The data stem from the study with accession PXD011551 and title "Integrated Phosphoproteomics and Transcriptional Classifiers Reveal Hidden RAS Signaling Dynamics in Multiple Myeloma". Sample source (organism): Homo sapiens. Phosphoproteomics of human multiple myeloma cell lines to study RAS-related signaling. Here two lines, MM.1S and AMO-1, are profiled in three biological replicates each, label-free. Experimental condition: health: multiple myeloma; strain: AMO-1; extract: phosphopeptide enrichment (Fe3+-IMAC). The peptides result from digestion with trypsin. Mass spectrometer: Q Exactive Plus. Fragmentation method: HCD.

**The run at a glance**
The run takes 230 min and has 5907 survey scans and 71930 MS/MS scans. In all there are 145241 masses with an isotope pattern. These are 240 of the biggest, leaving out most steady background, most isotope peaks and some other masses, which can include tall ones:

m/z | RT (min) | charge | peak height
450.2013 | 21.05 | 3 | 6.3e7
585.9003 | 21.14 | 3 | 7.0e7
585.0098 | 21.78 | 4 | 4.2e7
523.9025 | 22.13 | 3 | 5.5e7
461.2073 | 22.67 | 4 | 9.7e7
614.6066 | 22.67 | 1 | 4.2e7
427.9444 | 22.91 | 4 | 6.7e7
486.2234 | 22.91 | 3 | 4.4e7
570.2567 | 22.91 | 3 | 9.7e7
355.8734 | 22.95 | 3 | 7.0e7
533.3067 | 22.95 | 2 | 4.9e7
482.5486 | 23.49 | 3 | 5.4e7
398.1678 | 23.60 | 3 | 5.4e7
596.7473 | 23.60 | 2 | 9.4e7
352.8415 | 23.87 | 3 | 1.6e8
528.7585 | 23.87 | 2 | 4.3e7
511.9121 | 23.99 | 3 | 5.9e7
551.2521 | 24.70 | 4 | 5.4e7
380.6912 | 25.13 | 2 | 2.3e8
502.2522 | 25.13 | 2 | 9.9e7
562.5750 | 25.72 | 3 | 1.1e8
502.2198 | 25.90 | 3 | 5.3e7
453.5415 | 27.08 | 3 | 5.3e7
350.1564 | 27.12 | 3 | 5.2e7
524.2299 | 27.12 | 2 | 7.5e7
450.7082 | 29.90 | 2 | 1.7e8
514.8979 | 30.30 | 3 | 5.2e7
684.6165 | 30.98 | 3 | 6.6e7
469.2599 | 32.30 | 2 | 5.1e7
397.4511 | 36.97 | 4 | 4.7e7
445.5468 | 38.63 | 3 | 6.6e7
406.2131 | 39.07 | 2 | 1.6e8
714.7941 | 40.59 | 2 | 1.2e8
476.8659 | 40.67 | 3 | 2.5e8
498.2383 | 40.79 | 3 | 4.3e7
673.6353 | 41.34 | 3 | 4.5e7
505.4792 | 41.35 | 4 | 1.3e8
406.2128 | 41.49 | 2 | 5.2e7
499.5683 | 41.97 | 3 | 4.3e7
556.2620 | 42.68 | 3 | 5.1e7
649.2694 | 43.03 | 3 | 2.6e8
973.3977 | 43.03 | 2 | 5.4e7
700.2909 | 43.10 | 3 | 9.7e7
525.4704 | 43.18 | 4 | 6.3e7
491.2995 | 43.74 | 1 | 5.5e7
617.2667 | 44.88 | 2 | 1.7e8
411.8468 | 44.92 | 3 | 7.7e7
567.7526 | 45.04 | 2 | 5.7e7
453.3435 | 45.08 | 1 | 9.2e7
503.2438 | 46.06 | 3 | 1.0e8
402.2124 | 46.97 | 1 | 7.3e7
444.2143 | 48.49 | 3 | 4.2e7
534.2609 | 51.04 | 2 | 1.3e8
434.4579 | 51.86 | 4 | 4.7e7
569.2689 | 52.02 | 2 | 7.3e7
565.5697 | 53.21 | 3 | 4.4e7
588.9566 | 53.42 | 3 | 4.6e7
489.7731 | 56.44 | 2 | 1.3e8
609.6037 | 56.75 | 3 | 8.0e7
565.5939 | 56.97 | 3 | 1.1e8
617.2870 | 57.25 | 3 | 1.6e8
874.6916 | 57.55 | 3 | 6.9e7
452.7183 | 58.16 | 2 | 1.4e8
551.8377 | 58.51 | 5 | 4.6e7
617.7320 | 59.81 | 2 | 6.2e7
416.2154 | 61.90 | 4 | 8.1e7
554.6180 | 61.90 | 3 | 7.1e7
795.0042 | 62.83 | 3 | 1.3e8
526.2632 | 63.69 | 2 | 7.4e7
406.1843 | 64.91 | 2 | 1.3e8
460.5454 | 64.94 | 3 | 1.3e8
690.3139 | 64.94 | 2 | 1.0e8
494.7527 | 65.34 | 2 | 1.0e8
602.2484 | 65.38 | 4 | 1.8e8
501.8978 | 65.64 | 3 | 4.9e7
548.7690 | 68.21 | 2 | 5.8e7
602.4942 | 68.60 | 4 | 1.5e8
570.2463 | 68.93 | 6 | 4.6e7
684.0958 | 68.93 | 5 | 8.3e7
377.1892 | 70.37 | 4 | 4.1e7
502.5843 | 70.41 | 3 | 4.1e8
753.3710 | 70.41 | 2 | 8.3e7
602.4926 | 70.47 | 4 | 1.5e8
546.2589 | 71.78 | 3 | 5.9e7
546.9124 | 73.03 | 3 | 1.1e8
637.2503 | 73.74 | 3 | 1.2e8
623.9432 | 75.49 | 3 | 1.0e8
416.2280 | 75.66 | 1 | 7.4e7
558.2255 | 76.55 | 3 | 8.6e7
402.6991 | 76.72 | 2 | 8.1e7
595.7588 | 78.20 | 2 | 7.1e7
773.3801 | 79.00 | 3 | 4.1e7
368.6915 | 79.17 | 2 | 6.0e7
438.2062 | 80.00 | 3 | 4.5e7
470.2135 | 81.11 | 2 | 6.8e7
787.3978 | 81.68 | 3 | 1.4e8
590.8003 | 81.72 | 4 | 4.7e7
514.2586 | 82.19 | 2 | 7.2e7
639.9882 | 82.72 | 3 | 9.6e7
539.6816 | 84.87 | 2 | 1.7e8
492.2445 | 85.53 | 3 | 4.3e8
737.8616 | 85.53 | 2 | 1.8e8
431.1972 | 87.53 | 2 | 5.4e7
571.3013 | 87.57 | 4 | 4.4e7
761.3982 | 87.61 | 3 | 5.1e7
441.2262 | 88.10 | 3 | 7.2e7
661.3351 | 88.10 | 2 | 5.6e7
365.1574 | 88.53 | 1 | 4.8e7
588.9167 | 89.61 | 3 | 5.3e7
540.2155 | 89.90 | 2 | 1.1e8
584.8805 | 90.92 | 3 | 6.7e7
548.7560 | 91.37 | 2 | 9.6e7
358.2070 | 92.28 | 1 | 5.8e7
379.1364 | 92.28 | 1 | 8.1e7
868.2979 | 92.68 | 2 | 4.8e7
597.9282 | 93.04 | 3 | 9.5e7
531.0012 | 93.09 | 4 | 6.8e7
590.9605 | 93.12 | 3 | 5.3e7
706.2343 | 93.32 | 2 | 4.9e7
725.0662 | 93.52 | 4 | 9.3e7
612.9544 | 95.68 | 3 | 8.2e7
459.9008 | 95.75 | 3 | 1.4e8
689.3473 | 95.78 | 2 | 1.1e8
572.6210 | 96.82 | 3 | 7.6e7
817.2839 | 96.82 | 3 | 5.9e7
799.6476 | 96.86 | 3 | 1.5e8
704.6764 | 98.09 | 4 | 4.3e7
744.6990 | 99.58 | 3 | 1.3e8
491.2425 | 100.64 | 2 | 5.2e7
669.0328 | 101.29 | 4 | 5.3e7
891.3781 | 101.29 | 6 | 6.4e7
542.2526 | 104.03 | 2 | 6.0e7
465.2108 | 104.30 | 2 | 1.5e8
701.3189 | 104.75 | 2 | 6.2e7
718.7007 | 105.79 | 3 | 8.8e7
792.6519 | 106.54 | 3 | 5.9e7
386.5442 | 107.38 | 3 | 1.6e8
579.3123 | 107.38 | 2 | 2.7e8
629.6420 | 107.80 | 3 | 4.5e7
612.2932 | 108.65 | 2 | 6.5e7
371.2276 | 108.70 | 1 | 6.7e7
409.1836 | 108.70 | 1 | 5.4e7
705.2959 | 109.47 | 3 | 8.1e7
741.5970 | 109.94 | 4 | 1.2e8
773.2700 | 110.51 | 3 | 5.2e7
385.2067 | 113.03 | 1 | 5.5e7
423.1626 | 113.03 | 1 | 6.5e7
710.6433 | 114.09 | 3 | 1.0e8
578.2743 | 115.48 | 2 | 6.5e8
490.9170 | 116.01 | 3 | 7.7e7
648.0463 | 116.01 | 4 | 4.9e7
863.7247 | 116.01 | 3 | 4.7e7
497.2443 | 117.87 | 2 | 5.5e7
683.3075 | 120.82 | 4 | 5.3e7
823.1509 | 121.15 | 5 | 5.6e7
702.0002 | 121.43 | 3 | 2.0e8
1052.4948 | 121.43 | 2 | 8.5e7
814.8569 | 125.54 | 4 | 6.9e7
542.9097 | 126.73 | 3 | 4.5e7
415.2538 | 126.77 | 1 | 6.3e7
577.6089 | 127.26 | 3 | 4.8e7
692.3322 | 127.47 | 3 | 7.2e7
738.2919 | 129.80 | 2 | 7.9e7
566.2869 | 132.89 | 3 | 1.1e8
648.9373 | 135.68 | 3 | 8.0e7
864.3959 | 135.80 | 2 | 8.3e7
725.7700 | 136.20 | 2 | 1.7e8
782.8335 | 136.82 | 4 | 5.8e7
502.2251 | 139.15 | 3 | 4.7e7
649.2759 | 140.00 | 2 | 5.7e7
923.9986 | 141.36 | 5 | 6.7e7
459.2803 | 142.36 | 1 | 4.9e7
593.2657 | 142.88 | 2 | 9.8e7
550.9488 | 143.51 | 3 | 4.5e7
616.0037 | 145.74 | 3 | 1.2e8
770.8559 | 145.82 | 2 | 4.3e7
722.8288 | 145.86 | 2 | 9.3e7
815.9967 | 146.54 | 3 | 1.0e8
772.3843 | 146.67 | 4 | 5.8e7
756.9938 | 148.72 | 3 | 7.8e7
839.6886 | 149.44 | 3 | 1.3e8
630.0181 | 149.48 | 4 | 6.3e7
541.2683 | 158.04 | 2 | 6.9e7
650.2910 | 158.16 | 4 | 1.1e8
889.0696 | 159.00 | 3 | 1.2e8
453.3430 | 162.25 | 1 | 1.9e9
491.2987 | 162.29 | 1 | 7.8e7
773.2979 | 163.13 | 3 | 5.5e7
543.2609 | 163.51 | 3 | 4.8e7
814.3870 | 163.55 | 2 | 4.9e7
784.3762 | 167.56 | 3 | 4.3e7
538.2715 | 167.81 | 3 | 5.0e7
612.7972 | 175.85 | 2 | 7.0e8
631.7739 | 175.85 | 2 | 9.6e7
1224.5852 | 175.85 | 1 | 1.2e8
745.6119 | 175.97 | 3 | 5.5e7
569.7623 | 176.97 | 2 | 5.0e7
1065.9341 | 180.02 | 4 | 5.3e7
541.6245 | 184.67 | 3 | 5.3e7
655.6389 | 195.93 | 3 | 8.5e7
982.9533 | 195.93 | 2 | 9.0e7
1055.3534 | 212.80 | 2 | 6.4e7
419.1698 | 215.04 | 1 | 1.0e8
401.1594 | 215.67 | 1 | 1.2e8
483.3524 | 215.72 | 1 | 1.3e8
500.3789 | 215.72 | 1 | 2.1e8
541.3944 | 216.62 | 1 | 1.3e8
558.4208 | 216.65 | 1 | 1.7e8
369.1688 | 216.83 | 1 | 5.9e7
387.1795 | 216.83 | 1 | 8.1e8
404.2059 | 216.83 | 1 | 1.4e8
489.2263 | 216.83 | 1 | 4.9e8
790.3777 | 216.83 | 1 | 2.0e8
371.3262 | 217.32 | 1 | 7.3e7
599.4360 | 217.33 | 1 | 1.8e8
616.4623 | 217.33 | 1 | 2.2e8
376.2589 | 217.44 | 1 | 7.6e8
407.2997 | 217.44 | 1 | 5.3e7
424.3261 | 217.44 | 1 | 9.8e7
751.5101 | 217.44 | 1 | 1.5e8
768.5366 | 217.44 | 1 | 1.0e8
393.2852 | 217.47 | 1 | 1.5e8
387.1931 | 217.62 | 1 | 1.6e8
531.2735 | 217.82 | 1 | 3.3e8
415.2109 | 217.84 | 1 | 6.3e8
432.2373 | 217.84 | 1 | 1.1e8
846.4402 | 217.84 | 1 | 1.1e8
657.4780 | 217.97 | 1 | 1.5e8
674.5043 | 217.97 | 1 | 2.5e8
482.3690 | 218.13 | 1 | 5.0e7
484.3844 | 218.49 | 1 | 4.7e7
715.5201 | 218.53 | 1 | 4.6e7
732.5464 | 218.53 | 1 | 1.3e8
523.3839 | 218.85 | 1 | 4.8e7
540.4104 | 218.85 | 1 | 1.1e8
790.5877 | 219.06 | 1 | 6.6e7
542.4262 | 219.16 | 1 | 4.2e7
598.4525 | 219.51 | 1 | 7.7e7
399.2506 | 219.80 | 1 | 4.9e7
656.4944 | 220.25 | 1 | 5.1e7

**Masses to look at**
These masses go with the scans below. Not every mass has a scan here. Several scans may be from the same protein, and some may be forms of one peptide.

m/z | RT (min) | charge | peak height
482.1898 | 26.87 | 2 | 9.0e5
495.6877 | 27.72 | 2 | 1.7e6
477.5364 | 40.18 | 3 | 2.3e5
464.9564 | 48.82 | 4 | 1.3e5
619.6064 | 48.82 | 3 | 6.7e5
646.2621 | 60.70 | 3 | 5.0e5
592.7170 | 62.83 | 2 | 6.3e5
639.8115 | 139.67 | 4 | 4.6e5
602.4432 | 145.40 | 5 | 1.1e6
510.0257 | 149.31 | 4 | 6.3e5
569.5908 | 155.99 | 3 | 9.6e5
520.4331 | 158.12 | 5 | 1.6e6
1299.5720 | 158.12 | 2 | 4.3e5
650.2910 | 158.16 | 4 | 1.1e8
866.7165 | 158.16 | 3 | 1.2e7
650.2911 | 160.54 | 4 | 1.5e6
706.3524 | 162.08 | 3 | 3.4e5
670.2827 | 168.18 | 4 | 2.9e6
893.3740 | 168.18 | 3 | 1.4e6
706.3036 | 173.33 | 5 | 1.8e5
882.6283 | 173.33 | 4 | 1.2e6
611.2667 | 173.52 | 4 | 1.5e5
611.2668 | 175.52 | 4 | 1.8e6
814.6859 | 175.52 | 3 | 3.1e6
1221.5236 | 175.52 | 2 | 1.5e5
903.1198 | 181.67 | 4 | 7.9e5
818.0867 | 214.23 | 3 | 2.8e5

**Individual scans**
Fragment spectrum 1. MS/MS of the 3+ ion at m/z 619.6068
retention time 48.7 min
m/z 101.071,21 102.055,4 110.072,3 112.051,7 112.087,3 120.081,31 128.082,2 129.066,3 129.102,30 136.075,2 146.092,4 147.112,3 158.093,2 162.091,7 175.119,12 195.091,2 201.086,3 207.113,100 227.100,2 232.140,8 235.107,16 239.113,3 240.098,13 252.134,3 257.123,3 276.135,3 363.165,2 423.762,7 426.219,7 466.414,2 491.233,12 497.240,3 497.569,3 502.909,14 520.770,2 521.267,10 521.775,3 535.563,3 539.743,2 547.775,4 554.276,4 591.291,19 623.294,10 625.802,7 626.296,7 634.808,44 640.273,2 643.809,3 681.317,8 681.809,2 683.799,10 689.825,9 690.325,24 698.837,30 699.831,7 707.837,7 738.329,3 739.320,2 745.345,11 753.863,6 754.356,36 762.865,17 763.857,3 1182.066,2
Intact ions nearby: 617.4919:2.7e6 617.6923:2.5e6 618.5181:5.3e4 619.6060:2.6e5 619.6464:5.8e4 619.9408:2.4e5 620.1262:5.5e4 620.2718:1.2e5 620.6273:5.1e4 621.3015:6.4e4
Peptide: SFQQSSLSRDS[Phospho]QGHGR
Confidence: 0.90
Next best: SFQQSSLS[Phospho]RDSQGHGR 0.05
Same sequence; the site is what is uncertain.
Protein: Matrin-3 (MATR3, P43243)
Marked peaks under the best match: [(207.113, "a_2+"), (634.808, "y_12-H3PO4++"), (120.081, "imm(F)"), (698.837, "y_13-H3PO4++"), (101.071, "imm(Q)"), (591.291, "y_11-H3PO4++"), (762.865, "y_14-H3PO4++"), (235.107, "b_2+"), (175.119, "y_1+"), (623.294, "y_6-H3PO4+"), (683.799, "y_12++"), (232.140, "y_2+"), (426.219, "y_4+"), (547.775, "y_10-H3PO4++"), (554.276, "y_5+"), (738.329, "y_7-H3PO4+"), (110.072, "imm(H)"), (257.123, "internal QQ"), (276.135, "internal FQ"), (112.087, "imm(R-NH3)"), (640.273, "y_11++"), (739.320, "y_13-NH3++"), (158.093, "y_1-NH3+"), (363.165, "b_3+")]

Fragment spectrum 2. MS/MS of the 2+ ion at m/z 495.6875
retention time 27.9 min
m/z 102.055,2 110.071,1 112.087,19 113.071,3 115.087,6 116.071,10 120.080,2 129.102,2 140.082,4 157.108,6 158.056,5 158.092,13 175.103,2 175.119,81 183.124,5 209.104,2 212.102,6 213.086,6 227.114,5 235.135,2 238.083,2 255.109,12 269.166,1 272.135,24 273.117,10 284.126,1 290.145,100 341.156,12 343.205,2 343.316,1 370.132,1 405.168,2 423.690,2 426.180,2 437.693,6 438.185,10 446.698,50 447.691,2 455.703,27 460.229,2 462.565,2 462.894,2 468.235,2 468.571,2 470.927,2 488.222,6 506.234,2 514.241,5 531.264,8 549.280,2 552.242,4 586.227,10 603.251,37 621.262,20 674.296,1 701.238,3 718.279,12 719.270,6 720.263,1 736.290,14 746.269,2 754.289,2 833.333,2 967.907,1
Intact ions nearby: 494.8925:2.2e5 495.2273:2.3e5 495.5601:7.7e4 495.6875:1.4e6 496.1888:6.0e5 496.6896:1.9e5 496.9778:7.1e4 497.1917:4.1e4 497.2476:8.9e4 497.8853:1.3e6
Peptide: RDS[Phospho]FDDR
Confidence: 0.99
Protein: Matrin-3 (MATR3, P43243)
Marked peaks: [(290.145, "y_2+"), (175.119, "y_1+"), (446.698, "parent-H3PO4++"), (603.251, "b_5-H3PO4+"), (272.135, "b_2+"), (621.262, "y_5-H3PO4+"), (112.087, "imm(R-NH3)"), (736.290, "y_6-H3PO4+"), (158.092, "y_1-NH3+"), (341.156, "b_3-H3PO4+"), (255.109, "b_2-NH3+"), (718.279, "b_6-H3PO4+"), (273.117, "y_2-NH3+"), (488.222, "b_4-H3PO4+"), (157.108, "y_1-H2O+"), (552.242, "y_4+"), (120.080, "imm(F)"), (405.168, "y_3+")]

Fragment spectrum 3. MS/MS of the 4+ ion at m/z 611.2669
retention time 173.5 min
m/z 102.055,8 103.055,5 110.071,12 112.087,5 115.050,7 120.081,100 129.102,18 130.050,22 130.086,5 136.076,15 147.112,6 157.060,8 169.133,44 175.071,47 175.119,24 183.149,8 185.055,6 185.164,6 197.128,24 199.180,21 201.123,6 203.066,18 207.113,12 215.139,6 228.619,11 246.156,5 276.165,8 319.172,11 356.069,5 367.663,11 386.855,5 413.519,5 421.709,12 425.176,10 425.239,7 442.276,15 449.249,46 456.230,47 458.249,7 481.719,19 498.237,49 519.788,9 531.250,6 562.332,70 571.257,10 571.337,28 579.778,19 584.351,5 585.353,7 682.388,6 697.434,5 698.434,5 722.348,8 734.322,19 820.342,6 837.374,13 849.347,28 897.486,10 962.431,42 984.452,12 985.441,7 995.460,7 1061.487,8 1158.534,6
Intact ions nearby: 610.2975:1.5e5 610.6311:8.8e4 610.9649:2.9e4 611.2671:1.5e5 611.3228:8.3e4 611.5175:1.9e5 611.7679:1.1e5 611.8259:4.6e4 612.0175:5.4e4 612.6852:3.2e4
Peptide: DSFDDRGPS[Phospho]LNPVLDYDHGSR
Confidence: 0.95
Protein: Matrin-3 (MATR3, P43243)
Marked peaks: [(120.081, "imm(F)"), (175.071, "a_2+"), (456.230, "y_4+"), (169.133, "internal PV-CO"), (962.431, "y_8+"), (849.347, "y_7+"), (197.128, "internal PV"), (175.119, "y_1+"), (579.778, "y_10++"), (481.719, "y_8++"), (734.322, "y_6+"), (203.066, "b_2+"), (136.076, "imm(Y)"), (110.071, "imm(H)"), (228.619, "y_4++"), (367.663, "y_6++"), (319.172, "y_3+"), (571.257, "y_5+"), (425.176, "y_7++"), (425.239, "internal PVLD"), (185.055, "b_2-H2O+"), (531.250, "y_9++"), (112.087, "imm(R-NH3)"), (386.855, "y_10+++")]

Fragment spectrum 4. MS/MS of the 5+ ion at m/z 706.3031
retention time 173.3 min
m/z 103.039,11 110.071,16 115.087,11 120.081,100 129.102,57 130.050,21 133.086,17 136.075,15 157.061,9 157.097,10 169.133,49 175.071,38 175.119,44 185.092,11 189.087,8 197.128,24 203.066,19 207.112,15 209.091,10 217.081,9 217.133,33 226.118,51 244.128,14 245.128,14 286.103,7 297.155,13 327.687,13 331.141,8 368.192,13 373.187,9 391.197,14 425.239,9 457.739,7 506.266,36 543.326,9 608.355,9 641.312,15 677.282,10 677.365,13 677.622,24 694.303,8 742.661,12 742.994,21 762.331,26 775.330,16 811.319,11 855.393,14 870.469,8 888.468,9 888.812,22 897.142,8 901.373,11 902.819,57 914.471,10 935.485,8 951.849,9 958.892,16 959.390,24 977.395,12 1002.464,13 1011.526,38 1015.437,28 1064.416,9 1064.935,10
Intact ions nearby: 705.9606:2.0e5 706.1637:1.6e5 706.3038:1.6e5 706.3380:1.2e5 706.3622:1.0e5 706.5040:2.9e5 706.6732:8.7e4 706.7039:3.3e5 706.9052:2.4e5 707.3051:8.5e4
Peptide: DSFDDRGPSLNPVLDYDHGSRSQES[Phospho]GYYDR
Confidence: 0.55
Next best: DSFDDRGPSLNPVLDYDHGSRS[Phospho]QESGYYDR 0.15; DSFDDRGPSLNPVLDYDHGS[Phospho]RSQESGYYDR 0.15
Same sequence; the site is what is uncertain.
Protein: Matrin-3 (MATR3, P43243)
Marked peaks under the best match: [(120.081, "imm(F)"), (175.119, "y_1+"), (175.071, "a_2+"), (1015.437, "y_17-H3PO4++"), (762.331, "y_13-H3PO4++"), (959.390, "b_9-H2O+"), (203.066, "b_2+"), (958.892, "y_16-H3PO4++"), (775.330, "y_19+++"), (110.071, "imm(H)"), (136.075, "imm(Y)"), (977.395, "b_9+"), (901.373, "y_15-H3PO4++"), (811.319, "y_13++"), (425.239, "internal PVLD"), (1064.416, "y_17++")]

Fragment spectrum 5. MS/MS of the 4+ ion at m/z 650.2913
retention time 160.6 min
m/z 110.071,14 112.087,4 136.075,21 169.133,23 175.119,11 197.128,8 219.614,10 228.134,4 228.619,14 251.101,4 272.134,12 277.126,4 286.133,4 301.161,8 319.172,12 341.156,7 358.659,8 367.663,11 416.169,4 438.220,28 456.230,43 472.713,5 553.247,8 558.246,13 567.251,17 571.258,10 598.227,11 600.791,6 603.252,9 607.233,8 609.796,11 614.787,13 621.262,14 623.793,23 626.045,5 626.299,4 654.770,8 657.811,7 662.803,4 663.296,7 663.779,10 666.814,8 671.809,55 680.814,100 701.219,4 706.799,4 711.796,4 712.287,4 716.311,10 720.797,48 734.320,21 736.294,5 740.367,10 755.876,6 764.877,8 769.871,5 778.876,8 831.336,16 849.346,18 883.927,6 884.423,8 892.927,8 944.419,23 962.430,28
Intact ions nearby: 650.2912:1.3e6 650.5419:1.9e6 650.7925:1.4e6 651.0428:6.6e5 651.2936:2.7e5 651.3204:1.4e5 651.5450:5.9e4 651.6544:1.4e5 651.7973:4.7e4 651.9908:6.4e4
Relative to scan 3, the neutral mass is about 156.10 Da heavier. The peaks in common include scan 3's y_3+, y_4+, y_4++, y_5+, y_6+, y_6++, y_7+ and y_8+.
Peptide: RDSFDDRGPS[Phospho]LNPVLDYDHGSR
Confidence: 0.75
Next best: RDS[Phospho]FDDRGPSLNPVLDYDHGSR 0.25
Same sequence; the site is what is uncertain.
Protein: Matrin-3 (MATR3, P43243)
Marked peaks under the best match: [(671.809, "b_12-H3PO4++"), (720.797, "b_12++"), (456.230, "y_4+"), (962.430, "y_8+"), (438.220, "y_4-H2O+"), (944.419, "y_8-H2O+"), (169.133, "internal PV-CO"), (734.320, "y_6+"), (136.075, "imm(Y)"), (849.346, "y_7+"), (831.336, "y_7-H2O+"), (110.071, "imm(H)"), (621.262, "b_5+"), (228.619, "y_4++"), (558.246, "b_10-H3PO4++"), (614.787, "b_11-H3PO4++"), (272.134, "b_2+"), (319.172, "y_3+"), (175.119, "y_1+"), (598.227, "b_10-H2O++"), (367.663, "y_6++"), (716.311, "y_6-H2O+"), (663.779, "b_11++"), (571.258, "y_5+"), (219.614, "y_4-H2O++"), (603.252, "b_5-H2O+"), (654.770, "b_11-H2O++"), (301.161, "y_3-H2O+"), (607.233, "b_10++"), (197.128, "internal PV"), (358.659, "y_6-H2O++"), (884.423, "b_16-H3PO4++ 13C"), (553.247, "y_5-H2O+"), (341.156, "b_3-H2O+"), (883.927, "b_16-H3PO4++"), (472.713, "y_8-H2O++"), (769.871, "b_14-H3PO4++"), (736.294, "b_6+"), (712.287, "b_12-NH3++"), (277.126, "y_5-H2O++"), (112.087, "imm(R-NH3)"), (711.796, "b_12-H2O++"), (286.133, "y_5++"), (416.169, "y_7-H2O++"), (228.134, "internal LN")]

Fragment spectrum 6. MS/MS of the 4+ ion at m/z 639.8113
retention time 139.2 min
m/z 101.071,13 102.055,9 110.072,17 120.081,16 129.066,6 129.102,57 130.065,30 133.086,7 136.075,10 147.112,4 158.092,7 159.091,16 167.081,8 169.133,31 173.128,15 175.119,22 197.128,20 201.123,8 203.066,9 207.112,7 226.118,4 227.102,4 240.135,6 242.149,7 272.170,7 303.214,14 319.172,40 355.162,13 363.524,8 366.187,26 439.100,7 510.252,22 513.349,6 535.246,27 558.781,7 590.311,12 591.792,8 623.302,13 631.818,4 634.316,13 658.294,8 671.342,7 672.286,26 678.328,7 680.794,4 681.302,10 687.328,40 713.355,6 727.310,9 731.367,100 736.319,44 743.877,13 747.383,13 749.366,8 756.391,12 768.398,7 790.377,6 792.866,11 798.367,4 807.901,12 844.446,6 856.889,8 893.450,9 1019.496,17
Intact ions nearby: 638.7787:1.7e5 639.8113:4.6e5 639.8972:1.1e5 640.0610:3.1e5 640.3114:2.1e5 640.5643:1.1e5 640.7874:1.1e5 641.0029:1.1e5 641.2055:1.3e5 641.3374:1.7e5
Peptide: ARVVNTDHGS[Phospho]PEQLQIPVTDSGR
Confidence: 0.98
Protein: Splicing regulator SDE2 (SDE2, Q6IQ49)
Marked peaks: [(731.367, "y_7+"), (736.319, "b_13++"), (319.172, "y_3+"), (687.328, "b_13-H3PO4++"), (169.133, "internal PV-CO"), (535.246, "y_5+"), (672.286, "b_12++"), (366.187, "y_7++"), (510.252, "b_10-H3PO4++"), (175.119, "y_1+"), (197.128, "internal PV"), (1019.496, "b_10-H3PO4+"), (110.072, "imm(H)"), (173.128, "internal VT-CO"), (743.877, "b_14-H3PO4++"), (623.302, "b_12-H3PO4++"), (101.071, "imm(Q)"), (634.316, "y_6+"), (355.162, "internal PEQ"), (756.391, "b_7+"), (807.901, "b_15-H3PO4++"), (792.866, "b_14++"), (102.055, "imm(E)"), (893.450, "b_8+"), (727.310, "b_13-H2O++"), (203.066, "internal DS"), (201.123, "internal VT"), (856.889, "b_15++"), (558.781, "b_11-H3PO4++"), (242.149, "internal QL"), (158.092, "y_1-NH3+"), (713.355, "y_7-H2O+"), (844.446, "y_8+"), (227.102, "internal PE")]

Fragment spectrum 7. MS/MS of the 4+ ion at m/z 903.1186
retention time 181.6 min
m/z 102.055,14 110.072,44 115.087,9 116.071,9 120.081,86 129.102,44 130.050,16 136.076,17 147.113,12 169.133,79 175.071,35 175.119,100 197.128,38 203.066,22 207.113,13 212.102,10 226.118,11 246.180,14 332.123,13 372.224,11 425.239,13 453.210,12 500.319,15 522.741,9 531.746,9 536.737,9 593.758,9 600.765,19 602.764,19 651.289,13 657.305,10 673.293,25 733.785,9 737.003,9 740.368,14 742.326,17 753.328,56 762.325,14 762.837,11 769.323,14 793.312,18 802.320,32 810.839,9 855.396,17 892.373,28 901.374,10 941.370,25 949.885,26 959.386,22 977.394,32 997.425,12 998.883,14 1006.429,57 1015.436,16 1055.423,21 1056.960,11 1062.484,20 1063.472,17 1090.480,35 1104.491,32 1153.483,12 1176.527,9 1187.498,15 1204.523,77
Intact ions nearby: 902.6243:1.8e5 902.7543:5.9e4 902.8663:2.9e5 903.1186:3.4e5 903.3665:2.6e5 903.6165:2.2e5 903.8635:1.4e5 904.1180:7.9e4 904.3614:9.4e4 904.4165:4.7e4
Peptide: DSFDDRGPSLNPVLDYDHGS[Phospho]RSQES[Phospho]GYYDR picked at isotope +2
Confidence: 0.50
Next best: DSFDDRGPSLNPVLDYDHGSRS[Phospho]QES[Phospho]GYYDR picked at isotope +2 0.45
Same sequence; the site is what is uncertain.
Protein: Matrin-3 (MATR3, P43243)
Marked peaks under the best match: [(175.119, "y_1+"), (120.081, "imm(F)"), (169.133, "internal PV-CO"), (1204.523, "b_11+"), (110.072, "imm(H)"), (197.128, "internal PV"), (1090.480, "b_10+"), (175.071, "a_2+"), (977.394, "b_9+"), (802.320, "y_13-H3PO4++"), (673.293, "y_5+"), (941.370, "y_15-H3PO4++"), (203.066, "b_2+"), (959.386, "b_9-H2O+"), (1055.423, "y_17-H3PO4++"), (1062.484, "a_10+"), (602.764, "b_11++"), (793.312, "b_7+"), (136.076, "imm(Y)"), (1187.498, "b_11-NH3+"), (998.883, "y_16-H3PO4++"), (102.055, "imm(E)"), (651.289, "b_12++"), (332.123, "b_3-H2O+"), (425.239, "internal PVLD"), (1153.483, "y_19-H3PO4++"), (453.210, "y_3+"), (212.102, "internal NP"), (593.758, "b_11-H2O++"), (733.785, "y_12-H3PO4++"), (1176.527, "a_11+"), (536.737, "b_10-H2O++")]

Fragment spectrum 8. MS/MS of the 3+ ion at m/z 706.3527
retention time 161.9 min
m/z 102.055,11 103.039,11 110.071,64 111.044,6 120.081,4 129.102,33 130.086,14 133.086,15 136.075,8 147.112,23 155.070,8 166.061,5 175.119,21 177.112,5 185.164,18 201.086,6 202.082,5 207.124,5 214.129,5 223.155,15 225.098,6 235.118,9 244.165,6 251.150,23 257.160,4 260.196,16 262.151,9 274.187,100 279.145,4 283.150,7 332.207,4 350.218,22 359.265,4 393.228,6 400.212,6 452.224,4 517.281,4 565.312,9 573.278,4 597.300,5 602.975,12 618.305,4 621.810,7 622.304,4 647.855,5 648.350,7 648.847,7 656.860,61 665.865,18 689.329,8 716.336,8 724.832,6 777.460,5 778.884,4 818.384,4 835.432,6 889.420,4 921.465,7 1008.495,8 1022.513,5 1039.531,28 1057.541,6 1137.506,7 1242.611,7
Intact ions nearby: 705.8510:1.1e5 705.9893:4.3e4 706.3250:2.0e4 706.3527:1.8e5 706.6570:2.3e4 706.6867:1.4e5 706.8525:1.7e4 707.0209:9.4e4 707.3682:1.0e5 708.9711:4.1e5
Peptide: VIHLSNLPHSGYSDS[Phospho]AVLK
Confidence: 0.80
Next best: VIHLSNLPHSGYS[Phospho]DSAVLK 0.15
Same sequence; the site is what is uncertain.
Protein: Matrin-3 (MATR3, P43243)
Marked peaks under the best match: [(110.071, "imm(H)"), (129.102, "y_1-H2O+"), (147.112, "y_1+"), (350.218, "b_3+"), (185.164, "a_2+"), (260.196, "y_2+"), (130.086, "y_1-NH3+"), (1008.495, "y_10-H3PO4+"), (136.075, "imm(Y)"), (1242.611, "y_12-H3PO4+"), (621.810, "y_12-H3PO4++"), (921.465, "y_9-H3PO4+"), (835.432, "y_16-H3PO4++"), (777.460, "b_7+"), (597.300, "y_5+"), (778.884, "y_15-H3PO4++"), (332.207, "b_3-H2O+"), (573.278, "y_11-H3PO4++"), (359.265, "y_3+"), (452.224, "internal HLSN")]

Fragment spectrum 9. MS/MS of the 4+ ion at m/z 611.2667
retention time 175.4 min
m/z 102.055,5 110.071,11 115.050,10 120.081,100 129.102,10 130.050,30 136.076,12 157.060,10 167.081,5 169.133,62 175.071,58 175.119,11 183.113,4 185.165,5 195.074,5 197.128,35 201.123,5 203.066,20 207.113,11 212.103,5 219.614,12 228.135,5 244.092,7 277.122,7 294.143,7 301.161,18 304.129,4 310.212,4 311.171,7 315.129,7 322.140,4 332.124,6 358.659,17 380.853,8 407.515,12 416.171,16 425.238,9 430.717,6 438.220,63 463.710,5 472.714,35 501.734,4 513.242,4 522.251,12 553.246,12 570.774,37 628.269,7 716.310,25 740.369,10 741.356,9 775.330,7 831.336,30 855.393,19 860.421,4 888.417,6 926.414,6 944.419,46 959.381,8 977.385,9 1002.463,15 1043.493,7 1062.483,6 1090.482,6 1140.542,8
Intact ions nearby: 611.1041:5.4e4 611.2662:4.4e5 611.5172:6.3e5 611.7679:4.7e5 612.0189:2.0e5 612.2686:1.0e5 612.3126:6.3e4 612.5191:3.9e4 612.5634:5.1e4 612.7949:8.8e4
Peptide: DSFDDRGPSLNPVLDYDHGS[Phospho]R
Confidence: 0.99
Protein: Matrin-3 (MATR3, P43243)
Marked peaks: [(120.081, "imm(F)"), (438.220, "y_4-H3PO4+"), (169.133, "internal PV-CO"), (175.071, "a_2+"), (944.419, "y_8-H3PO4+"), (570.774, "y_10-H3PO4++"), (472.714, "y_8-H3PO4++"), (197.128, "internal PV"), (831.336, "y_7-H3PO4+"), (716.310, "y_6-H3PO4+"), (203.066, "b_2+"), (301.161, "y_3-H3PO4+"), (358.659, "y_6-H3PO4++"), (416.171, "y_7-H3PO4++"), (219.614, "y_4-H3PO4++"), (553.246, "y_5-H3PO4+"), (522.251, "y_9-H3PO4++"), (136.076, "imm(Y)"), (110.071, "imm(H)"), (175.119, "y_1+"), (977.385, "b_9+"), (425.238, "internal PVLD"), (959.381, "b_9-H2O+"), (1140.542, "y_10-H3PO4+"), (277.122, "y_5-H3PO4++"), (311.171, "internal NPV"), (1043.493, "y_9-H3PO4+"), (1062.483, "a_10+"), (332.124, "b_3-H2O+"), (1090.482, "b_10+"), (212.103, "internal NP"), (201.123, "internal SL"), (228.135, "internal LN"), (310.212, "internal PVL"), (183.113, "internal SL-H2O"), (322.140, "a_3+")]

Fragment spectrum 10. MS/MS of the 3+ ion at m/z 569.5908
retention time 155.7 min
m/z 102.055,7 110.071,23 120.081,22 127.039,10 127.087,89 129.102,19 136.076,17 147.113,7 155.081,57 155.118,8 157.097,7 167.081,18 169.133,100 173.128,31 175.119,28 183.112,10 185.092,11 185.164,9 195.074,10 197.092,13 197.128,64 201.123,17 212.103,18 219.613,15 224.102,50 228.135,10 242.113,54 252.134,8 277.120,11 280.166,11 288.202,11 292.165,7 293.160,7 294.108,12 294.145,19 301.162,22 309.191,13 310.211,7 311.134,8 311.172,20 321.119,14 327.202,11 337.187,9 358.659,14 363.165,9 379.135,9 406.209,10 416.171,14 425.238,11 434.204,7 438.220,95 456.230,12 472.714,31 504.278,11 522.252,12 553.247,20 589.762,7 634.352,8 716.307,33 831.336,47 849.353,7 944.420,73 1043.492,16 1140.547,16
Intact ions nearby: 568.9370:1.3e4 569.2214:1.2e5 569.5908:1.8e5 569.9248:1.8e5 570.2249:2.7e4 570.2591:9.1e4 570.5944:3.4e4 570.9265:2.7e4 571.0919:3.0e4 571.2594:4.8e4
Peptide: GPSLNPVLDYDHGS[Phospho]R
Confidence: 0.98
Protein: Matrin-3 (MATR3, P43243)
Marked peaks: [(169.133, "internal PV-CO"), (438.220, "y_4-H3PO4+"), (127.087, "a_2+"), (944.420, "y_8-H3PO4+"), (197.128, "internal PV"), (155.081, "b_2+"), (242.113, "b_3+"), (224.102, "b_3-H2O+"), (831.336, "y_7-H3PO4+"), (716.307, "y_6-H3PO4+"), (173.128, "internal SL-CO"), (472.714, "y_8-H3PO4++"), (175.119, "y_1+"), (110.071, "imm(H)"), (301.162, "y_3-H3PO4+"), (311.172, "internal NPV"), (553.247, "y_5-H3PO4+"), (212.103, "internal NP"), (167.081, "internal PS-H2O"), (136.076, "imm(Y)"), (201.123, "internal SL"), (1140.547, "y_10-H3PO4+"), (1043.492, "y_9-H3PO4+"), (219.613, "y_4-H3PO4++"), (416.171, "y_7-H3PO4++"), (358.659, "y_6-H3PO4++"), (522.252, "y_9-H3PO4++"), (185.092, "internal PS"), (425.238, "internal PVLD"), (228.135, "internal LN"), (183.112, "internal SL-H2O"), (337.187, "b_4-H2O+"), (157.097, "internal PS-CO"), (310.211, "internal PVL")]

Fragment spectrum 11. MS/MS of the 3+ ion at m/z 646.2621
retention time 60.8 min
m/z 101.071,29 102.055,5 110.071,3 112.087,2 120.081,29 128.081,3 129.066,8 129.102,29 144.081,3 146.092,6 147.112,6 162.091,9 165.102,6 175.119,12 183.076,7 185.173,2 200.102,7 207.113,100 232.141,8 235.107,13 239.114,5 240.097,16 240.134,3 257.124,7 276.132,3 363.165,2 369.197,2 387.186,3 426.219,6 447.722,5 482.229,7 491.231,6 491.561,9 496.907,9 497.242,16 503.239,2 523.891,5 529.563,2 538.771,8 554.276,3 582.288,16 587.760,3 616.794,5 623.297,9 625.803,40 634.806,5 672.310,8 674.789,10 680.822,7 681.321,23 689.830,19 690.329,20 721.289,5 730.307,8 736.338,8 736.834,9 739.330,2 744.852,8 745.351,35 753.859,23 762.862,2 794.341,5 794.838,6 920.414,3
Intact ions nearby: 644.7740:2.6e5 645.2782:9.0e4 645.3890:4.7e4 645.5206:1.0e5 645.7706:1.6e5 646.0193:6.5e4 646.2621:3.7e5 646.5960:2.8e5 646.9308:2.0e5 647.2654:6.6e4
Against scan 1, the neutral mass is about 79.97 Da heavier. The peaks in common include scan 1's b_2+, b_3+, y_1+, y_2+, y_4+ and y_5+.
Peptide: SFQQSSLS[Phospho]RDS[Phospho]QGHGR
Confidence: 0.65
Next best: SFQQS[Phospho]SLSRDS[Phospho]QGHGR 0.20; SFQQSS[Phospho]LSRDS[Phospho]QGHGR 0.10
Same sequence; the site is what is uncertain.
Protein: Matrin-3 (MATR3, P43243)
Marked peaks under the best match: [(207.113, "a_2+"), (101.071, "imm(Q)"), (120.081, "imm(F)"), (235.107, "b_2+"), (175.119, "y_1+"), (674.789, "y_12-H3PO4++"), (623.297, "y_6-H3PO4+"), (232.141, "y_2+"), (491.231, "b_4+"), (426.219, "y_4+"), (721.289, "y_6+"), (447.722, "y_8-H3PO4++"), (110.071, "imm(H)"), (587.760, "y_10-H3PO4++"), (554.276, "y_5+"), (112.087, "imm(R-NH3)"), (369.197, "y_3+"), (363.165, "b_3+")]

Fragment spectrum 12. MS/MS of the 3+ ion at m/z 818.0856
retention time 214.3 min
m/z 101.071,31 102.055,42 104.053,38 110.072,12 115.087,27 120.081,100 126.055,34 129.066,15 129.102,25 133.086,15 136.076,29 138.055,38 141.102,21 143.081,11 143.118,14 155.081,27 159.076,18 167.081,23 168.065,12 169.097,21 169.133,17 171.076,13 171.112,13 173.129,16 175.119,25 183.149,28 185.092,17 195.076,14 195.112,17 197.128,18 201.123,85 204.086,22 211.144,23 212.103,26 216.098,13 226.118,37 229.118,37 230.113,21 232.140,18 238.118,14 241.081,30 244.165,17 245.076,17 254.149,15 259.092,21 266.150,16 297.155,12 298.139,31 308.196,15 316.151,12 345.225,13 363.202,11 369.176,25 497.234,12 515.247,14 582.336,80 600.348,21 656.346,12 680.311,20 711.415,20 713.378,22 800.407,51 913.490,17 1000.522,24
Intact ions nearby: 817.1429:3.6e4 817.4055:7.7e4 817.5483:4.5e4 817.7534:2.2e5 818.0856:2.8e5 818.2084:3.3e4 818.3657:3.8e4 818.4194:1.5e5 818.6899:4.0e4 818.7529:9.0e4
Peptide: DLSAAGIGLLAAATQSLSMPAS[Phospho]LGR picked at isotope +1
Confidence: 0.90
Protein: Matrin-3 (MATR3, P43243)
Marked peaks: [(201.123, "a_2+"), (582.336, "y_6-H3PO4+"), (800.407, "y_8-H3PO4+"), (104.053, "imm(M)"), (229.118, "b_2+"), (298.139, "b_3-H2O+"), (101.071, "imm(Q)"), (212.103, "internal SAA-H2O"), (369.176, "b_4-H2O+"), (175.119, "y_1+"), (1000.522, "y_10-H3PO4+"), (713.378, "y_7-H3PO4+"), (230.113, "internal SAA"), (680.311, "y_6+"), (232.140, "y_2+"), (913.490, "y_9-H3PO4+"), (515.247, "b_6+"), (345.225, "y_3+"), (497.234, "b_6-H2O+"), (316.151, "b_3+")]

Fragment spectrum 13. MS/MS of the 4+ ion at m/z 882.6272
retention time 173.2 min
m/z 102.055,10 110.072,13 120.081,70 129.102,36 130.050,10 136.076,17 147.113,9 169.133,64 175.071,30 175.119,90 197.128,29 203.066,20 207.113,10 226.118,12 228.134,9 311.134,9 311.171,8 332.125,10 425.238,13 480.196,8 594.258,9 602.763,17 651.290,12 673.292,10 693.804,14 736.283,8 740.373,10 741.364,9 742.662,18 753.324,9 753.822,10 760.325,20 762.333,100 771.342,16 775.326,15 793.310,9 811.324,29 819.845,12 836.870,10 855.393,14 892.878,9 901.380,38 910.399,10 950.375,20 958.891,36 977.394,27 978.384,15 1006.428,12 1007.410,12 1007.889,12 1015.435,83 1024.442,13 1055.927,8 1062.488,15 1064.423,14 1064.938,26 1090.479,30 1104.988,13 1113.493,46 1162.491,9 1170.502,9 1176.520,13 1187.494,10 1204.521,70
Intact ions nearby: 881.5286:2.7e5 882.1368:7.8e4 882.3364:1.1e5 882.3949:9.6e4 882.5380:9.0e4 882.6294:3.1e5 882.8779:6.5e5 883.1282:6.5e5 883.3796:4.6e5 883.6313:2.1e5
Peptide: DSFDDRGPSLNPVLDYDHGS[Phospho]RSQESGYYDR
Confidence: 0.50
Next best: DSFDDRGPSLNPVLDYDHGSRS[Phospho]QESGYYDR 0.45
Same sequence; the site is what is uncertain.
Protein: Matrin-3 (MATR3, P43243)
Marked peaks under the best match: [(762.333, "y_13-H3PO4++"), (175.119, "y_1+"), (1015.435, "y_17-H3PO4++"), (1204.521, "b_11+"), (120.081, "imm(F)"), (169.133, "internal PV-CO"), (1113.493, "y_19-H3PO4++"), (901.380, "y_15-H3PO4++"), (958.891, "y_16-H3PO4++"), (1090.479, "b_10+"), (175.071, "a_2+"), (197.128, "internal PV"), (811.324, "y_13++"), (977.394, "b_9+"), (950.375, "y_15++"), (203.066, "b_2+"), (760.325, "y_6+"), (136.076, "imm(Y)"), (602.763, "b_11++"), (1062.488, "a_10+"), (775.326, "y_19+++"), (1064.423, "y_17++"), (693.804, "y_12-H3PO4++"), (1176.520, "a_11+"), (110.072, "imm(H)"), (425.238, "internal PVLD"), (651.290, "b_12++"), (1007.889, "y_16++"), (819.845, "y_14-H3PO4++"), (673.292, "y_5+"), (1187.494, "b_11-NH3+"), (332.125, "b_3-H2O+"), (102.055, "imm(E)"), (228.134, "internal LN"), (793.310, "b_7+"), (594.258, "b_11-NH3++"), (1162.491, "y_19++"), (480.196, "b_9-H2O++"), (311.171, "internal NPV"), (736.283, "b_6+")]

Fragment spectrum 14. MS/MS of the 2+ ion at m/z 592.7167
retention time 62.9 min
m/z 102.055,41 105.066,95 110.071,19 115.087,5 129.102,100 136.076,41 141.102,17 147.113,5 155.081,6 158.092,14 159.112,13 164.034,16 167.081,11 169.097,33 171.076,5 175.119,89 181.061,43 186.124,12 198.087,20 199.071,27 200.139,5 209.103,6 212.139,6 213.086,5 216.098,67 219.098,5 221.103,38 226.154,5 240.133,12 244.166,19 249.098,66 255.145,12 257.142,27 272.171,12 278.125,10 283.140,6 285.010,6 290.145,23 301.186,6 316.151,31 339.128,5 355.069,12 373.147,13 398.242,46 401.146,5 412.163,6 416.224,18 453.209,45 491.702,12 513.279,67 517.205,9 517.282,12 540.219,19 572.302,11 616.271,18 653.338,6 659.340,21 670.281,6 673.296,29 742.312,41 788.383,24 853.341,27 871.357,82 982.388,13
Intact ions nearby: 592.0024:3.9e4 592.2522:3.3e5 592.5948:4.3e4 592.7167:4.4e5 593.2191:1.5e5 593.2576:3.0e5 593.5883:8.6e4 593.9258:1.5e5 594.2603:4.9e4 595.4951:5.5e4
Peptide: SQES[Phospho]GYYDR
Confidence: 0.99
Protein: Matrin-3 (MATR3, P43243)
Marked peaks: [(175.119, "y_1+"), (871.357, "y_7-H3PO4+"), (216.098, "b_2+"), (453.209, "y_3+"), (136.076, "imm(Y)"), (742.312, "y_6-H3PO4+"), (102.055, "imm(E)"), (673.296, "y_5+"), (199.071, "b_2-NH3+"), (290.145, "y_2+"), (198.087, "b_2-H2O+"), (616.271, "y_4+"), (158.092, "y_1-NH3+")]

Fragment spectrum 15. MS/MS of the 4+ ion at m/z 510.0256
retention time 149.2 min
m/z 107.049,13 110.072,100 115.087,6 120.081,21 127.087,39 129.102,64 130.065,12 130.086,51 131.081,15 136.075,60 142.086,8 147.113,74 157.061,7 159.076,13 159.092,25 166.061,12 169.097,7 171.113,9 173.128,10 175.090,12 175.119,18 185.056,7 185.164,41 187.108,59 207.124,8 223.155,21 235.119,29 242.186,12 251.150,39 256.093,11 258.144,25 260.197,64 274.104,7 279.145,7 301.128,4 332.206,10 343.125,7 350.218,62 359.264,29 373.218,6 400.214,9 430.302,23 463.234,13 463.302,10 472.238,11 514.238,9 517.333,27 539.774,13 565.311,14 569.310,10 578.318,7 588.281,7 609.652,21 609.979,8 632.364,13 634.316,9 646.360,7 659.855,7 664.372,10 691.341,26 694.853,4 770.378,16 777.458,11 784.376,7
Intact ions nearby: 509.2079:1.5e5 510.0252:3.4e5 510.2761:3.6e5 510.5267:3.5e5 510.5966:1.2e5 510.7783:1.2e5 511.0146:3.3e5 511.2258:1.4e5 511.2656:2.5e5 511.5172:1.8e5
Peptide: VIHLSNLPHSGYSDSAVLK
Confidence: 0.99
Protein: Matrin-3 (MATR3, P43243)
Marked peaks: [(110.072, "imm(H)"), (147.113, "y_1+"), (260.197, "y_2+"), (129.102, "y_1-H2O+"), (350.218, "b_3+"), (136.075, "imm(Y)"), (130.086, "y_1-NH3+"), (185.164, "a_2+"), (251.150, "internal IH"), (235.119, "internal PH"), (359.264, "y_3+"), (517.333, "y_5+"), (258.144, "internal SAV"), (430.302, "y_4+"), (223.155, "internal IH-CO"), (131.081, "internal SA-CO"), (159.076, "internal SA"), (632.364, "y_6+"), (242.186, "y_2-H2O+"), (256.093, "internal DSA-H2O"), (777.458, "b_7+"), (332.206, "b_3-H2O+"), (664.372, "b_6+"), (463.302, "b_4+"), (569.310, "b_11-H2O++"), (171.113, "internal AV"), (207.124, "internal PH-CO"), (646.360, "b_6-H2O+"), (578.318, "b_11++"), (274.104, "internal DSA"), (694.853, "b_13-NH3++")]

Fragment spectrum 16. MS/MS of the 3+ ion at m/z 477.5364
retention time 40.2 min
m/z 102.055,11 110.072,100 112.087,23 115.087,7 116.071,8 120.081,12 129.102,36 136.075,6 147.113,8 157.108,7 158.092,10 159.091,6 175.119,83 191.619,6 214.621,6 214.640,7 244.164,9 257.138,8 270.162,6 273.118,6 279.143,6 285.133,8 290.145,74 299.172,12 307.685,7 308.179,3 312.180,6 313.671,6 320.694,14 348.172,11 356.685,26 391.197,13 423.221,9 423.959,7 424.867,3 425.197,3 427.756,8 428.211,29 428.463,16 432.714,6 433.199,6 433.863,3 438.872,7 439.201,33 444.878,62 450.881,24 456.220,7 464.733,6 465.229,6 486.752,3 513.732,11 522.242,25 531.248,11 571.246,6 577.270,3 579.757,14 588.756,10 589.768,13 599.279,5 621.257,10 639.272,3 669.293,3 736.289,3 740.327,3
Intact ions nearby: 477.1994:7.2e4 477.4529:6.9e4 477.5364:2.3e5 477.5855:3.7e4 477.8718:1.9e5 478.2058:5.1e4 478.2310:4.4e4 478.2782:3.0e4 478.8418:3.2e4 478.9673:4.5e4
Peptide: HFRRDS[Phospho]FDDR
Confidence: 0.99
Protein: Matrin-3 (MATR3, P43243)
Marked peaks: [(110.072, "imm(H)"), (175.119, "y_1+"), (290.145, "y_2+"), (444.878, "parent-H3PO4+++"), (356.685, "b_5++"), (522.242, "b_8-H3PO4++"), (112.087, "imm(R-NH3)"), (579.757, "b_9-H3PO4++"), (391.197, "b_6-H3PO4++"), (299.172, "b_4++"), (120.081, "imm(F)"), (348.172, "b_5-NH3++"), (621.257, "y_5-H3PO4+"), (158.092, "y_1-NH3+"), (423.221, "b_3-H2O+"), (257.138, "a_2+"), (285.133, "b_2+"), (157.108, "y_1-H2O+"), (464.733, "b_7-H3PO4++"), (273.118, "y_2-NH3+"), (736.289, "y_6-H3PO4+")]

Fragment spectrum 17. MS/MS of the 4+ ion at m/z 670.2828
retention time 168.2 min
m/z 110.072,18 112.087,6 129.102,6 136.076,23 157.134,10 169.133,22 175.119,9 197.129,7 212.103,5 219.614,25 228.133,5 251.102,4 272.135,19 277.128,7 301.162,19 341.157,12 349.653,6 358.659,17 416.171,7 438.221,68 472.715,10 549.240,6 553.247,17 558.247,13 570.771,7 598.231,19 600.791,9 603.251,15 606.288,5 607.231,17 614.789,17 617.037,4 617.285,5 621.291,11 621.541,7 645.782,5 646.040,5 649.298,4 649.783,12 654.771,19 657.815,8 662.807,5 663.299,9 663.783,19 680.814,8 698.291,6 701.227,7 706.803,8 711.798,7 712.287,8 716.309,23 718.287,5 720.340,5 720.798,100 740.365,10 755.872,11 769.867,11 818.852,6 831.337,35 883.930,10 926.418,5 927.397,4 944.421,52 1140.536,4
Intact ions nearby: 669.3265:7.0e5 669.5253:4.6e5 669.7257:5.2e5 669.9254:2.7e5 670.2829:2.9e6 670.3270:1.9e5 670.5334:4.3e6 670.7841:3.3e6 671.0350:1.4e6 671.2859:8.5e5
Peptide: RDS[Phospho]FDDRGPSLNPVLDYDHGS[Phospho]R
Confidence: 0.99
Protein: Matrin-3 (MATR3, P43243)
Marked peaks: [(720.798, "b_12++"), (438.221, "y_4-H3PO4+"), (944.421, "y_8-H3PO4+"), (831.337, "y_7-H3PO4+"), (219.614, "y_4-H3PO4++"), (136.076, "imm(Y)"), (716.309, "y_6-H3PO4+"), (169.133, "internal PV-CO"), (301.162, "y_3-H3PO4+"), (598.231, "b_10-H2O++"), (272.135, "b_2+"), (654.771, "b_11-H2O++"), (663.783, "b_11++"), (110.072, "imm(H)"), (358.659, "y_6-H3PO4++"), (614.789, "b_11-H3PO4++"), (607.231, "b_10++"), (553.247, "y_5-H3PO4+"), (603.251, "b_5-H3PO4+"), (558.247, "b_10-H3PO4++"), (341.157, "b_3-H3PO4+"), (769.867, "b_14-H3PO4++"), (472.715, "y_8-H3PO4++"), (883.930, "b_16-H3PO4++"), (175.119, "y_1+"), (712.287, "b_12-NH3++"), (701.227, "b_5+"), (277.128, "y_5-H3PO4++"), (711.798, "b_12-H2O++"), (197.129, "internal PV"), (570.771, "y_10-H3PO4++"), (416.171, "y_7-H3PO4++"), (818.852, "b_14++"), (112.087, "imm(R-NH3)"), (720.340, "b_13-H3PO4++"), (228.133, "internal LN"), (212.103, "internal NP"), (645.782, "parent-H3PO4++++"), (1140.536, "y_10-H3PO4+")]

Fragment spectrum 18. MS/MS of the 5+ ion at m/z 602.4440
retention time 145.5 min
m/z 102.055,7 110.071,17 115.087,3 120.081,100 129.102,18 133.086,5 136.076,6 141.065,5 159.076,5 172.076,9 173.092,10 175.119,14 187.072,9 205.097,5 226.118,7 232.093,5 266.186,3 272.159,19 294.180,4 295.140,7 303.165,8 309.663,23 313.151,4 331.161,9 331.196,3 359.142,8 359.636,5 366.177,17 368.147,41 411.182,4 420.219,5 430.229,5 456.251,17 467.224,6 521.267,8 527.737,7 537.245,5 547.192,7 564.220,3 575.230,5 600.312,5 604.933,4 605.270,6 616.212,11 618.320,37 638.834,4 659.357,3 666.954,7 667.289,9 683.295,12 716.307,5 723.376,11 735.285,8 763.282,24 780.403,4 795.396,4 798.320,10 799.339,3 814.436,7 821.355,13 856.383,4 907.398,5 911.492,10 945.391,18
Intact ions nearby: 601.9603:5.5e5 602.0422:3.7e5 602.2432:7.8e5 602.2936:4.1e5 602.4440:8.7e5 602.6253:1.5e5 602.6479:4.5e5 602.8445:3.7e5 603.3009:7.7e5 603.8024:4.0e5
Peptide: C[Carbamidomethyl]RDDS[Phospho]FFGETSHNYHKFDSEYER picked at isotope +2
Confidence: 0.85
Next best: C[Carbamidomethyl]RDDSFFGETS[Phospho]HNYHKFDSEYER picked at isotope +2 0.05
Same sequence; the site is what is uncertain.
Protein: Matrin-3 (MATR3, P43243)
Marked peaks under the best match: [(120.081, "imm(F)"), (763.282, "b_6-H3PO4+"), (945.391, "y_7+"), (110.071, "imm(H)"), (175.119, "y_1+"), (683.295, "y_5+"), (616.212, "b_5-H3PO4+"), (798.320, "y_6+"), (667.289, "y_16+++ 13C"), (547.192, "b_4+"), (102.055, "imm(E)"), (666.954, "y_16+++"), (467.224, "y_3+"), (605.270, "y_14+++ 13C"), (136.076, "imm(Y)"), (537.245, "y_8++"), (604.933, "y_14+++"), (856.383, "y_13++")]

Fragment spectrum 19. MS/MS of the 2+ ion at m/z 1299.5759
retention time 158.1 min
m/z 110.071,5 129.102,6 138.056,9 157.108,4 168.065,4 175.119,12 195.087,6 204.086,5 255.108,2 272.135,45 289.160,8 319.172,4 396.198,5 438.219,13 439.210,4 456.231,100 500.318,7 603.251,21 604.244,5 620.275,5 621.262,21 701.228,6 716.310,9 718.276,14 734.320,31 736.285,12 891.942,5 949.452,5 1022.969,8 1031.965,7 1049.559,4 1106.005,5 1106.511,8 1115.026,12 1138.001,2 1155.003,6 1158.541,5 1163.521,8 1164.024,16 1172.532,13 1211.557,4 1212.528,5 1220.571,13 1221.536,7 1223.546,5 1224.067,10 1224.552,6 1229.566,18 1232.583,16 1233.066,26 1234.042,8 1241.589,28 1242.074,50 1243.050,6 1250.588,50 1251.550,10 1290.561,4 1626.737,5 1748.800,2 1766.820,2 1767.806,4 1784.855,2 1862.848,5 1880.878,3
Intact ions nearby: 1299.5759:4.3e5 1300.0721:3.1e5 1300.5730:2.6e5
Against scan 17, this peptide measures about 79.96 Da lighter. Shared peaks include that scan's b_2+, b_5+ and y_1+.
Peptide: RDS[Phospho]FDDRGPSLNPVLDYDHGSR
Confidence: 0.85
Protein: Matrin-3 (MATR3, P43243)
Marked peaks: [(456.231, "y_4+"), (1250.588, "parent-H3PO4++"), (272.135, "b_2+"), (734.320, "y_6+"), (603.251, "b_5-H3PO4+"), (1164.024, "y_20++"), (718.276, "b_6-H3PO4+"), (1172.532, "y_21-H3PO4++"), (438.219, "y_4-H2O+"), (175.119, "y_1+"), (1115.026, "y_20-H3PO4++"), (716.310, "y_6-H2O+"), (1022.969, "b_18-H3PO4++"), (1163.521, "b_21-H3PO4++"), (1221.536, "y_21++"), (1155.003, "y_20-H2O++"), (701.228, "b_5+"), (195.087, "internal HG"), (1158.541, "y_10+"), (949.452, "y_17++"), (110.071, "imm(H)"), (1212.528, "b_21++"), (891.942, "y_16++"), (157.108, "y_1-H2O+"), (1290.561, "parent-H2O++"), (439.210, "y_4-NH3+"), (319.172, "y_3+"), (1880.878, "y_17-NH3+"), (1766.820, "b_16-H3PO4+"), (255.108, "b_2-NH3+")]

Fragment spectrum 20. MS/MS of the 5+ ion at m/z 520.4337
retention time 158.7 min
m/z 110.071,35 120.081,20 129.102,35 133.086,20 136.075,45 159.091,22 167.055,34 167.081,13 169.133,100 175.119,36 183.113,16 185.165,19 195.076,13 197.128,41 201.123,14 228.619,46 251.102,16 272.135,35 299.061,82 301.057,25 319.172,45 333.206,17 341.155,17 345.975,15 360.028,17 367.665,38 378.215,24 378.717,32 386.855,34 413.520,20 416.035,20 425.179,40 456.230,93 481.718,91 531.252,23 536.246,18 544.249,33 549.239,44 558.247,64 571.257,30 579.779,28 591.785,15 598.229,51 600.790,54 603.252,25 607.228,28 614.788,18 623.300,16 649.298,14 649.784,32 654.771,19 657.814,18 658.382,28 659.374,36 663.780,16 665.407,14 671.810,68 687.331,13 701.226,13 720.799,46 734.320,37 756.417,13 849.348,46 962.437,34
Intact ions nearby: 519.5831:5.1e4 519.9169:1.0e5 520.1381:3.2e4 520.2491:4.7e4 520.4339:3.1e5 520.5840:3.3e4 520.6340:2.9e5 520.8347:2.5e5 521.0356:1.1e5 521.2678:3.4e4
The same neutral mass as scan 19, in a different charge state. Shared peaks include scan 19's b_2+, b_5+, y_1+, y_3+, y_4+ and y_6+.
Peptide: RDS[Phospho]FDDRGPSLNPVLDYDHGSR
Confidence: 0.99
Protein: Matrin-3 (MATR3, P43243)
Marked peaks: [(169.133, "internal PV-CO"), (456.230, "y_4+"), (481.718, "y_8++"), (671.810, "b_12-H3PO4++"), (558.247, "b_10-H3PO4++"), (598.229, "b_10-H2O++"), (849.348, "y_7+"), (720.799, "b_12++"), (228.619, "y_4++"), (136.075, "imm(Y)"), (319.172, "y_3+"), (197.128, "internal PV"), (425.179, "y_7++"), (367.665, "y_6++"), (734.320, "y_6+"), (175.119, "y_1+"), (110.071, "imm(H)"), (272.135, "b_2+"), (386.855, "y_10+++"), (962.437, "y_8+"), (571.257, "y_5+"), (607.228, "b_10++"), (579.779, "y_10++"), (603.252, "b_5-H3PO4+"), (531.252, "y_9++"), (120.081, "imm(F)"), (654.771, "b_11-H2O++"), (614.788, "b_11-H3PO4++"), (341.155, "b_3-H3PO4+"), (663.780, "b_11++"), (183.113, "internal SL-H2O"), (201.123, "internal SL"), (701.226, "b_5+")]

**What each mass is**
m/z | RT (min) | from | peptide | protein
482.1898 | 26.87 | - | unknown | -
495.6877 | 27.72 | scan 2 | RDS[Phospho]FDDR | MATR3
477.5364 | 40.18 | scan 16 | HFRRDS[Phospho]FDDR | MATR3
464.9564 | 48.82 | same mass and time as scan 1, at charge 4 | SFQQSSLSRDS[Phospho]QGHGR (site uncertain) | MATR3
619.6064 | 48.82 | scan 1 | SFQQSSLSRDS[Phospho]QGHGR (site uncertain) | MATR3
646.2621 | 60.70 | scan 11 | SFQQSSLS[Phospho]RDS[Phospho]QGHGR (site uncertain) | MATR3
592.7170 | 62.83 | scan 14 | SQES[Phospho]GYYDR | MATR3
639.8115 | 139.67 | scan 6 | ARVVNTDHGS[Phospho]PEQLQIPVTDSGR | SDE2
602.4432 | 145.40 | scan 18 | C[Carbamidomethyl]RDDS[Phospho]FFGETSHNYHKFDSEYER picked at isotope +2 (site uncertain) | MATR3
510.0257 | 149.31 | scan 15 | VIHLSNLPHSGYSDSAVLK | MATR3
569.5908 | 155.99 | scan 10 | GPSLNPVLDYDHGS[Phospho]R | MATR3
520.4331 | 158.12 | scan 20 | RDS[Phospho]FDDRGPSLNPVLDYDHGSR | MATR3
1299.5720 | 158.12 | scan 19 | RDS[Phospho]FDDRGPSLNPVLDYDHGSR | MATR3
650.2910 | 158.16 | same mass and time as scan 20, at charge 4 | RDS[Phospho]FDDRGPSLNPVLDYDHGSR | MATR3
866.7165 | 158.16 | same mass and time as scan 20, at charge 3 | RDS[Phospho]FDDRGPSLNPVLDYDHGSR | MATR3
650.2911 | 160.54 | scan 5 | RDSFDDRGPS[Phospho]LNPVLDYDHGSR (site uncertain) | MATR3
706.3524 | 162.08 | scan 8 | VIHLSNLPHSGYSDS[Phospho]AVLK (site uncertain) | MATR3
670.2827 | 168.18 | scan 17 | RDS[Phospho]FDDRGPSLNPVLDYDHGS[Phospho]R | MATR3
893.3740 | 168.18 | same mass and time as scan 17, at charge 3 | RDS[Phospho]FDDRGPSLNPVLDYDHGS[Phospho]R | MATR3
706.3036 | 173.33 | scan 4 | DSFDDRGPSLNPVLDYDHGSRSQES[Phospho]GYYDR (site uncertain) | MATR3
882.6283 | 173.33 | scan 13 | DSFDDRGPSLNPVLDYDHGS[Phospho]RSQESGYYDR (site uncertain) | MATR3
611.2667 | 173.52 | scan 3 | DSFDDRGPS[Phospho]LNPVLDYDHGSR | MATR3
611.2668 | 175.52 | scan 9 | DSFDDRGPSLNPVLDYDHGS[Phospho]R | MATR3
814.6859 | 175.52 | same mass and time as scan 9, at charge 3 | DSFDDRGPSLNPVLDYDHGS[Phospho]R | MATR3
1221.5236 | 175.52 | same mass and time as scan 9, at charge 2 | DSFDDRGPSLNPVLDYDHGS[Phospho]R | MATR3
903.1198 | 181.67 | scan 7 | DSFDDRGPSLNPVLDYDHGS[Phospho]RSQES[Phospho]GYYDR picked at isotope +2 (site uncertain) | MATR3
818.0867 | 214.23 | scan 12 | DLSAAGIGLLAAATQSLSMPAS[Phospho]LGR picked at isotope +1 | MATR3

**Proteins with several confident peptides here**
- Scans 1, 2, 3, 4, 5, 7, 8, 9, 10, 11, 12, 13, 14, 15, 16, 17, 18, 19 and 20: 11 peptides of Matrin-3 (MATR3, P43243). These scans cover residues 4-44, 183-216, 230-252 and 497-515 of its 847 residues.